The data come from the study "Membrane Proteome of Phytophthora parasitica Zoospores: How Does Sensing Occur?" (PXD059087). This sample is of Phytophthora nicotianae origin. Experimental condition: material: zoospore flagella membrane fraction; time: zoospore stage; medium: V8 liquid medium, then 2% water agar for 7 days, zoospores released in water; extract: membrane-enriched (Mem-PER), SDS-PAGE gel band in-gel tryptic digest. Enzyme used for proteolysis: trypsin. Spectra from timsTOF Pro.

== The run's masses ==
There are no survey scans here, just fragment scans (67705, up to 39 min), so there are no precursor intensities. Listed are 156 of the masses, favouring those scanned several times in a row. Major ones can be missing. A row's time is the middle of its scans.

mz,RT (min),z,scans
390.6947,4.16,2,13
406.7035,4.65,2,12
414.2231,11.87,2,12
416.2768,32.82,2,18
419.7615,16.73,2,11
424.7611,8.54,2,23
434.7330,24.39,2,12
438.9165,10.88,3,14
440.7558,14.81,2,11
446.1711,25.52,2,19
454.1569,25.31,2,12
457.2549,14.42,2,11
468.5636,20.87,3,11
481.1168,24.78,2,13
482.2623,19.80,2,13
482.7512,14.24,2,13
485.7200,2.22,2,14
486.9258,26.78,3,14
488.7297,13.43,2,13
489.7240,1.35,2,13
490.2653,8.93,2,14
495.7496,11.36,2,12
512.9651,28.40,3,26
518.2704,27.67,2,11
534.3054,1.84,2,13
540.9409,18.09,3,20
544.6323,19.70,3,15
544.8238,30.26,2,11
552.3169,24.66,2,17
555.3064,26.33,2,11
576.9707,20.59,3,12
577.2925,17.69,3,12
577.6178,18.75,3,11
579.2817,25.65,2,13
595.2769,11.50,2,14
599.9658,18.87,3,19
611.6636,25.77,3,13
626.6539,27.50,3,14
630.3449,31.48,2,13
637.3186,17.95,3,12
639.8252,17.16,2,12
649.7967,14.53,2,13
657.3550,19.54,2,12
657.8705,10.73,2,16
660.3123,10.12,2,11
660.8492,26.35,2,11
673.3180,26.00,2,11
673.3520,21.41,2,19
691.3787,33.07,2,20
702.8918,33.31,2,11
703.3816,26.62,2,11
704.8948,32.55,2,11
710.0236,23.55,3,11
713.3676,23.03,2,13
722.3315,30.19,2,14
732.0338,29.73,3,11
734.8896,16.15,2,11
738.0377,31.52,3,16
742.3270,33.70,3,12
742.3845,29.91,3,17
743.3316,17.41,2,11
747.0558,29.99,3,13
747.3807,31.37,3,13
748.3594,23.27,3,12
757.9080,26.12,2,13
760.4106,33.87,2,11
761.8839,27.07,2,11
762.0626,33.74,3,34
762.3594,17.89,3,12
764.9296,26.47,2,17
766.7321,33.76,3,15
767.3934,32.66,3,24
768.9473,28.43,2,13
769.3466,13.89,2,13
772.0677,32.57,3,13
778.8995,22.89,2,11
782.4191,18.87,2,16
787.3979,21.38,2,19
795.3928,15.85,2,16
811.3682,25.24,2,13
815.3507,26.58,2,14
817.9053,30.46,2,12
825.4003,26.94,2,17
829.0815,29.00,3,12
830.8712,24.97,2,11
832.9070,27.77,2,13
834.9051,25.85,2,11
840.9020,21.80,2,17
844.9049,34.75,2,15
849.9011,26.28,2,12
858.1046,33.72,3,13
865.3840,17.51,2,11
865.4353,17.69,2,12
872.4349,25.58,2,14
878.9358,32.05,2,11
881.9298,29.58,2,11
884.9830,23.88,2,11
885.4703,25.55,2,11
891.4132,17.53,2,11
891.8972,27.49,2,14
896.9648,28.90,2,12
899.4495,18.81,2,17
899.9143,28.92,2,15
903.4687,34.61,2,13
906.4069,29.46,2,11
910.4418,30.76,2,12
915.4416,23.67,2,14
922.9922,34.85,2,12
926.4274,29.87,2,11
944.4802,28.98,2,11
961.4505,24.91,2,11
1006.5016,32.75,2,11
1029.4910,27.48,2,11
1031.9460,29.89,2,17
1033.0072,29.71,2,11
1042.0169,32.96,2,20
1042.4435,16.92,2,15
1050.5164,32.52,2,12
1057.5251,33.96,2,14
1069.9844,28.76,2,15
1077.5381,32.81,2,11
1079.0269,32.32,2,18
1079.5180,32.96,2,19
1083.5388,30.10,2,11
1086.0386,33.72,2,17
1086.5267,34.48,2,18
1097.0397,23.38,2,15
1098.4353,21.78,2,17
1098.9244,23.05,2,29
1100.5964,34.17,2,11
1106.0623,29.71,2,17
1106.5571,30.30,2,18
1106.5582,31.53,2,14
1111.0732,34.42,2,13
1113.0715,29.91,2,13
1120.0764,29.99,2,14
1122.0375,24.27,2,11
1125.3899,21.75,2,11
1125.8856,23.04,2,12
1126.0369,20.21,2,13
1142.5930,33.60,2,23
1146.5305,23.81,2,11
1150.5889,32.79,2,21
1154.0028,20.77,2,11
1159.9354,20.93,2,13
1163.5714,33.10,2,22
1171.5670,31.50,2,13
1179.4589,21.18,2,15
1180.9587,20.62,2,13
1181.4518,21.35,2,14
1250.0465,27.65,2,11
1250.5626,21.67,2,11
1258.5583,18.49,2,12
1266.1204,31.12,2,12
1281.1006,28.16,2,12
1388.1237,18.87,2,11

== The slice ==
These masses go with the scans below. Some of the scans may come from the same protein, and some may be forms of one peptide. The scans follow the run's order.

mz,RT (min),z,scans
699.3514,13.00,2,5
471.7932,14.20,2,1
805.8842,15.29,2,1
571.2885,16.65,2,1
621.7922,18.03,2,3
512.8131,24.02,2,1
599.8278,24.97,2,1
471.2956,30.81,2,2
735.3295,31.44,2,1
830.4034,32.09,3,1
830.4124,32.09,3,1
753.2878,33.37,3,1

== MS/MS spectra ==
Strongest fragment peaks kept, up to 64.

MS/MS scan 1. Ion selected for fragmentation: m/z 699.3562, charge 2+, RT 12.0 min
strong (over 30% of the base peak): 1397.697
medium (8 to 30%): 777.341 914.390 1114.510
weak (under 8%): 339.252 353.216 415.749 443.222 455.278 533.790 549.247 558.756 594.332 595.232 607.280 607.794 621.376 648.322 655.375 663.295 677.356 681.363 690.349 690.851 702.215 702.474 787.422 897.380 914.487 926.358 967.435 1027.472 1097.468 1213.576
Peak annotations:
m/z 353.216: b4-H2O
m/z 549.247: y4
m/z 607.280: y10(2+)
m/z 621.376: b6
m/z 663.295: y5
m/z 690.349: precursor-H2O(2+)
m/z 690.851: precursor-NH3(2+)
m/z 777.341: y6
m/z 897.380: y7-NH3
m/z 914.390: y7
m/z 1027.472: y8
m/z 1097.468: y9-NH3
m/z 1114.510: y9
m/z 1213.576: y10
m/z 1397.697: precursor
Assignment: AIVSIHNNMNER
Confidence: 0.99
Competing matches: none
Protein: Holocytochrome c-type synthase (L917_04052, W2LQV7)

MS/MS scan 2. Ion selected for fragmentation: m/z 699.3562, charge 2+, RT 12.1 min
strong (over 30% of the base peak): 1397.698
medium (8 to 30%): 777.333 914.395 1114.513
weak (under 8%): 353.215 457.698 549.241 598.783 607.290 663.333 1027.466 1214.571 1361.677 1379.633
The same precursor as scan 1 and at about the same time. The peaks in common include scan 1's y4, y6, y7, y8, y9 and y10(2+).
Peak annotations:
m/z 353.215: b4-H2O
m/z 457.698: y7(2+)
m/z 549.241: y4
m/z 598.783: y10-NH3(2+)
m/z 607.290: y10(2+)
m/z 777.333: y6
m/z 914.395: y7
m/z 1027.466: y8
m/z 1114.513: y9
m/z 1397.698: precursor
Assignment: AIVSIHNNMNER
Confidence: 0.99
Competing matches: none
Protein: Holocytochrome c-type synthase (L917_04052, W2LQV7)

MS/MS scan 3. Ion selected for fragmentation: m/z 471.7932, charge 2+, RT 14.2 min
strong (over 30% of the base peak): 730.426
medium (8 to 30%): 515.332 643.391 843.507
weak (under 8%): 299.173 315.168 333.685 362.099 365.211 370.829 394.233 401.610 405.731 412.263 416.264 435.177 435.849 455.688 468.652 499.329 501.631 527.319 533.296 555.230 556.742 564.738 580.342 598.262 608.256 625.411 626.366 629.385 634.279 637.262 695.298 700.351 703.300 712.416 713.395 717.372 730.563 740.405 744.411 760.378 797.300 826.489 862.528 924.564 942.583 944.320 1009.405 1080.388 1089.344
Peak annotations:
m/z 315.168: internal SQV
m/z 416.264: y3
m/z 499.329: a5
m/z 515.332: y4
m/z 527.319: b5
m/z 626.366: y5-NH3
m/z 643.391: y5
m/z 712.416: y6-H2O
m/z 713.395: y6-NH3
m/z 730.426: y6
m/z 826.489: y7-NH3
m/z 843.507: y7
m/z 942.583: precursor
Assignment: VLSQVIQR
Confidence: 0.99
Competing matches: none
Protein: GB1/RHD3-type G domain-containing protein (L916_16723, W2KEG9)

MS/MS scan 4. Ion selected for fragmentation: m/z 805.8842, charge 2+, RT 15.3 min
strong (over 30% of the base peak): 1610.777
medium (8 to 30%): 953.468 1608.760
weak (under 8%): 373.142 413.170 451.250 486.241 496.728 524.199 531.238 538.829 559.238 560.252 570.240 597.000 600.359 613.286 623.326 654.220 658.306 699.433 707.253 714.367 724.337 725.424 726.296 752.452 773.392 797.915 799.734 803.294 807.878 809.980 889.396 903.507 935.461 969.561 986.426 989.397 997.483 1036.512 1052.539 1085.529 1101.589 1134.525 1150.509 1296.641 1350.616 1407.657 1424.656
Peak annotations:
m/z 413.170: b4-NH3
m/z 531.238: a5
m/z 559.238: b5
m/z 658.306: b6
m/z 935.461: y8-H2O
m/z 953.468: y8
m/z 997.483: b9
m/z 1052.539: y9
m/z 1134.525: b10
m/z 1350.616: b12
m/z 1407.657: y12-NH3
m/z 1424.656: y12
Assignment: SVQDEVPELHSENK
Confidence: 0.90
Competing matches: none
Protein: Holocytochrome c-type synthase (L917_04052, W2LQV7)

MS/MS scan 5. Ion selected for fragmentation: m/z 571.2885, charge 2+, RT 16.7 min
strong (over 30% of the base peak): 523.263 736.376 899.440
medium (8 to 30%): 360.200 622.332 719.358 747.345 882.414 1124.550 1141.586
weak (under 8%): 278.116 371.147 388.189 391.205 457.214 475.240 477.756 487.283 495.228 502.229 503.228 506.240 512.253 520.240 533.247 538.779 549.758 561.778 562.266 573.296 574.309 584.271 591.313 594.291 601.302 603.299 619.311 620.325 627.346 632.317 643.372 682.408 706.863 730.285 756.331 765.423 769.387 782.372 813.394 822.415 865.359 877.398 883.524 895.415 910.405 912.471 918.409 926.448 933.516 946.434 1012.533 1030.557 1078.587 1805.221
Peak annotations:
m/z 278.116: internal YN
m/z 360.200: y3
m/z 388.189: b3-H2O
m/z 502.229: b4-H2O
m/z 506.240: y4-NH3
m/z 520.240: b4
m/z 523.263: y4
m/z 591.313: a5
m/z 601.302: b5-H2O
m/z 619.311: b5
m/z 622.332: y5
m/z 736.376: y6
m/z 782.372: b6
m/z 882.414: y7-NH3
m/z 899.440: y7
m/z 1012.533: y8
Assignment: EIYNVYGQR
Confidence: 0.99
Competing matches: none
Protein: Holocytochrome c-type synthase (L917_04052, W2LQV7)

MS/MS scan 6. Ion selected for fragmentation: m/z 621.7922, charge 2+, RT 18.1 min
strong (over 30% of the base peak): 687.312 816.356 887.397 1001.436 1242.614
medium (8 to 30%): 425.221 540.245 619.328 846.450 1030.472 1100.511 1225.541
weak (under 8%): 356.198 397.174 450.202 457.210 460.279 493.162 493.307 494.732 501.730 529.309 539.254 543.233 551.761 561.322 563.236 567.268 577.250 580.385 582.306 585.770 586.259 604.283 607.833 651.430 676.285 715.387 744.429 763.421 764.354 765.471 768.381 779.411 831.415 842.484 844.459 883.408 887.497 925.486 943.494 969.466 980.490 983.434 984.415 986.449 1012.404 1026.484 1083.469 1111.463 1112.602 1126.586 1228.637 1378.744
Peak annotations:
m/z 356.198: b4
m/z 425.221: y3
m/z 539.254: b6-NH3
m/z 540.245: y4
m/z 687.312: y5
m/z 816.356: y6
m/z 887.397: y7
m/z 983.434: y8-H2O
m/z 984.415: y8-NH3
m/z 1001.436: y8
m/z 1083.469: y9-NH3
m/z 1100.511: y9
Assignment: AAVNAEFDSYR
Confidence: 0.99
Competing matches: none
Protein: GB1/RHD3-type G domain-containing protein (L916_16723, W2KEG9)

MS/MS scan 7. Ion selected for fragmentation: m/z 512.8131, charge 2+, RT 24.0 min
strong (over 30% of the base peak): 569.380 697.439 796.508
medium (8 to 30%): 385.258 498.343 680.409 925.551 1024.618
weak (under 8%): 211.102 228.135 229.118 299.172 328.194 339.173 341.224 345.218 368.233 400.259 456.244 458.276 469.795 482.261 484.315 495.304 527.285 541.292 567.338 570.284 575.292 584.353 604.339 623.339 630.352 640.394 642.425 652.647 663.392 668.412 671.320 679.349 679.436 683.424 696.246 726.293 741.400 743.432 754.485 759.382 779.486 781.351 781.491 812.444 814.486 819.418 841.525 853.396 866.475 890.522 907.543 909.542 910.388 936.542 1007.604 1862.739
Peak annotations:
m/z 228.135: internal VQ
m/z 229.118: b2
m/z 299.172: internal VQA
m/z 368.233: y3-NH3
m/z 385.258: y3
m/z 456.244: b4
m/z 498.343: y4
m/z 527.285: b5
m/z 569.380: y5
m/z 623.339: b6-NH3
m/z 680.409: y6-NH3
m/z 697.439: y6
m/z 779.486: y7-NH3
m/z 796.508: y7
m/z 907.543: y8-H2O
m/z 925.551: y8
m/z 1024.618: precursor
Assignment: VEVQALPIR
Confidence: 0.99
Competing matches: none
Protein: Uncharacterized protein (L914_09952, W2IYF2)

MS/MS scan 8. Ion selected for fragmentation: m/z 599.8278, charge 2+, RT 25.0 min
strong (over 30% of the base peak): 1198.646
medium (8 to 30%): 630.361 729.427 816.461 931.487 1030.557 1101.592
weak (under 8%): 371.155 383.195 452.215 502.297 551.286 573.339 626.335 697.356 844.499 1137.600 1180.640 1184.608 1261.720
Peak annotations:
m/z 383.195: b4
m/z 452.215: b5-H2O
m/z 502.297: y4
m/z 551.286: b6-H2O
m/z 573.339: y5
m/z 630.361: y6
m/z 697.356: b8
m/z 729.427: y7
m/z 816.461: y8
m/z 931.487: y9
m/z 1030.557: y10
m/z 1101.592: y11
m/z 1198.646: precursor
Assignment: PAVDSVGALVDR
Confidence: 0.99
Competing matches: none
Protein: Holocytochrome c-type synthase (L917_04052, W2LQV7)

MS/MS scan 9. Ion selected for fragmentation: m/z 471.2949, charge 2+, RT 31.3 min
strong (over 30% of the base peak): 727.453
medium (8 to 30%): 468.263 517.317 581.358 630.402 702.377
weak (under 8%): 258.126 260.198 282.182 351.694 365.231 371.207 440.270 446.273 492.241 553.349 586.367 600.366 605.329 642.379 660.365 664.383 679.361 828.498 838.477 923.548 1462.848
Peak annotations:
m/z 258.126: internal AW
m/z 260.198: y2
m/z 282.182: internal PIA
m/z 371.207: internal IAW
m/z 446.273: y3
m/z 468.263: internal PIAW
m/z 517.317: y4
m/z 630.402: y5
m/z 664.383: b6-H2O
m/z 727.453: y6
m/z 828.498: y7
Assignment: LTPIAWIK
Confidence: 0.99
Competing matches: none
Protein: Holocytochrome c-type synthase (L917_04052, W2LQV7)

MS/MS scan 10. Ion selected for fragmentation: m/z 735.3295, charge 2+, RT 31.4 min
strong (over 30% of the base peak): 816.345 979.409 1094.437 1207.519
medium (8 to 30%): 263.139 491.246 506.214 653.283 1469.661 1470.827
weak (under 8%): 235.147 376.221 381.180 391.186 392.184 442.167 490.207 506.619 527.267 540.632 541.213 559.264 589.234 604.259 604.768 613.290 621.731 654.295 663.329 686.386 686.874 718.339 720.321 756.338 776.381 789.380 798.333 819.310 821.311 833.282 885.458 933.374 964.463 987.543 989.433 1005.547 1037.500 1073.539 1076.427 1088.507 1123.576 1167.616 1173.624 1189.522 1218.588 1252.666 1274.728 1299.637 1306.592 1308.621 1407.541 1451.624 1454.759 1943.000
Peak annotations:
m/z 235.147: a2
m/z 263.139: b2
m/z 376.221: b3
m/z 391.186: y3
m/z 392.184: internal IDY
m/z 490.207: y7(2+)
m/z 491.246: b4
m/z 506.214: y4
m/z 589.234: internal DYYF
m/z 604.259: y9(2+)
m/z 653.283: y5
m/z 798.333: y6-H2O
m/z 816.345: y6
m/z 964.463: b7
m/z 979.409: y7
m/z 1076.427: y8-H2O
m/z 1094.437: y8
m/z 1189.522: y9-H2O
m/z 1207.519: y9
m/z 1306.592: y10
m/z 1469.661: precursor
Assignment: YVIDYYFDDEK
Confidence: 0.99
Competing matches: none
Protein: Holocytochrome c-type synthase (L917_04052, W2LQV7)

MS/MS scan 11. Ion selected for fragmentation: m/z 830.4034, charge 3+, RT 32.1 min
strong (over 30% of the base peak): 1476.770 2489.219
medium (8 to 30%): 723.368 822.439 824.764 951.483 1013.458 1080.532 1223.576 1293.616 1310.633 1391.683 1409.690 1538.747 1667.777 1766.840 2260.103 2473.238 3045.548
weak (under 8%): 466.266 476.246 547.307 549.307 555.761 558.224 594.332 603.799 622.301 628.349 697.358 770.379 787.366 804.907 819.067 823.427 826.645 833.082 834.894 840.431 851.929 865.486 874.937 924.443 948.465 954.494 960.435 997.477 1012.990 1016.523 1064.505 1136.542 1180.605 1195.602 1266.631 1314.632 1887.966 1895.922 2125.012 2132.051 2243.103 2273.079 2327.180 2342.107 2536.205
Peak annotations:
m/z 466.266: y4
m/z 476.246: y8(2+)
m/z 555.761: b10(2+)
m/z 594.332: y5
m/z 603.799: b11-NH3(2+)
m/z 723.368: y6
m/z 787.366: b7
m/z 822.439: y7
m/z 851.929: y15(2+)
m/z 874.937: b16-H2O(2+)
m/z 948.465: b17(2+)
m/z 951.483: y8
m/z 1013.458: b9
m/z 1080.532: y9
m/z 1136.542: b20(2+)
m/z 1195.602: a11
m/z 1223.576: b11
m/z 1266.631: y11
m/z 1293.616: b12-NH3
m/z 1310.633: b12
m/z 1391.683: b13-H2O
m/z 1409.690: b13
m/z 1476.770: y13
m/z 1538.747: b14
m/z 1667.777: b15
m/z 1766.840: b16
m/z 1895.922: b17
m/z 2125.012: b19
m/z 2132.051: y19
m/z 2243.103: y20-NH3
m/z 2260.103: y20
m/z 2489.219: precursor
Assignment: TQQDKDAPEPLSVEEVEQTFAK
Confidence: 0.99
Competing matches: none
Protein: Holocytochrome c-type synthase (L917_04052, W2LQV7)

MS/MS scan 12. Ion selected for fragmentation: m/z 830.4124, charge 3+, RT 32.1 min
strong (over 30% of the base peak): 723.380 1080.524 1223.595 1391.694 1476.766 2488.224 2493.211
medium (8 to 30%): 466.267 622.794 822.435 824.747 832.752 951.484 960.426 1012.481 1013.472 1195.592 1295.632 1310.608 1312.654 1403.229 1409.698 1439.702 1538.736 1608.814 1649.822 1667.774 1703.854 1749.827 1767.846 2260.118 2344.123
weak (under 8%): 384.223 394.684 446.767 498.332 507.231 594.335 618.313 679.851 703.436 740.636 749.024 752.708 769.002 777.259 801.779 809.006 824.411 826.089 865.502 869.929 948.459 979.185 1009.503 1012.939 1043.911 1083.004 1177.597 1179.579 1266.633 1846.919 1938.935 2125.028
Same precursor as scan 11 and at about the same time. The peaks in common include scan 11's y5, y6, y7, y8, y9, y11, y13 and y20.
Peak annotations:
m/z 466.267: y4
m/z 507.231: b9(2+)
m/z 594.335: y5
m/z 723.380: y6
m/z 822.435: y7
m/z 824.411: precursor-H2O(3+)
m/z 824.747: precursor-NH3(3+)
m/z 948.459: b17(2+)
m/z 951.484: y8
m/z 1012.481: b18(2+)
m/z 1013.472: b9
m/z 1080.524: y9
m/z 1179.579: y10
m/z 1223.595: b11
m/z 1266.633: y11
m/z 1310.608: b12
m/z 1391.694: b13-H2O
m/z 1409.698: b13
m/z 1476.766: y13
m/z 1538.736: b14
m/z 1667.774: b15
m/z 1749.827: b16-NH3
m/z 2125.028: b19
m/z 2260.118: y20
Assignment: TQQDKDAPEPLSVEEVEQTFAK
Confidence: 0.99
Competing matches: none
Protein: Holocytochrome c-type synthase (L917_04052, W2LQV7)

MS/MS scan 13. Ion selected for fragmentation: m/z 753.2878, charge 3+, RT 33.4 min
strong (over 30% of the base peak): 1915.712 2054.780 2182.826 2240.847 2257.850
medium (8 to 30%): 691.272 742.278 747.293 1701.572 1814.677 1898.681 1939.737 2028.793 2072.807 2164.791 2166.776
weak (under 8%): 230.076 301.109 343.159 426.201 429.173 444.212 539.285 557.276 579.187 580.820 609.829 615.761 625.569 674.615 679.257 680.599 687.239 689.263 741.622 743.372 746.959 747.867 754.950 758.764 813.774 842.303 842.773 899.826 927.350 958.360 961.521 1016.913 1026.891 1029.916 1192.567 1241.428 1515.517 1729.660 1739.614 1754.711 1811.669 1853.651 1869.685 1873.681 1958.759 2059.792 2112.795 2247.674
Peak annotations: no ion series assigned
Assignment: unassigned

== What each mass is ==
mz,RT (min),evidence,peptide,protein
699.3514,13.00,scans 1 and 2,AIVSIHNNMNER,Holocytochrome c-type synthase (W2LQV7)
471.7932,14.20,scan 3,VLSQVIQR,GB1/RHD3-type G domain-containing protein (W2KEG9)
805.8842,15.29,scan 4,SVQDEVPELHSENK,Holocytochrome c-type synthase (W2LQV7)
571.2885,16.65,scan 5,EIYNVYGQR,Holocytochrome c-type synthase (W2LQV7)
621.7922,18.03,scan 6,AAVNAEFDSYR,GB1/RHD3-type G domain-containing protein (W2KEG9)
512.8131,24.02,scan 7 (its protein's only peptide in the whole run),VEVQALPIR,Uncharacterized protein (W2IYF2) (rests on one peptide)
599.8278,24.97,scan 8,PAVDSVGALVDR,Holocytochrome c-type synthase (W2LQV7)
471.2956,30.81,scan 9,LTPIAWIK,Holocytochrome c-type synthase (W2LQV7)
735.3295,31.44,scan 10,YVIDYYFDDEK,Holocytochrome c-type synthase (W2LQV7)
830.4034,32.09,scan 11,TQQDKDAPEPLSVEEVEQTFAK,Holocytochrome c-type synthase (W2LQV7)
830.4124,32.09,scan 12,TQQDKDAPEPLSVEEVEQTFAK,Holocytochrome c-type synthase (W2LQV7)
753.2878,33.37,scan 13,unknown,-

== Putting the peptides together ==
- Scans 1, 2, 4, 5, 8, 9, 10, 11 and 12: 7 peptides of Holocytochrome c-type synthase (L917_04052, W2LQV7). These scans cover residues 76-84, 153-164, 195-202, 228-252, 262-273 and 300-321 of its 411 residues.
- Scans 3 and 6: 2 peptides of GB1/RHD3-type G domain-containing protein (L916_16723, W2KEG9). These scans cover residues 486-496 and 576-583 of its 881 residues.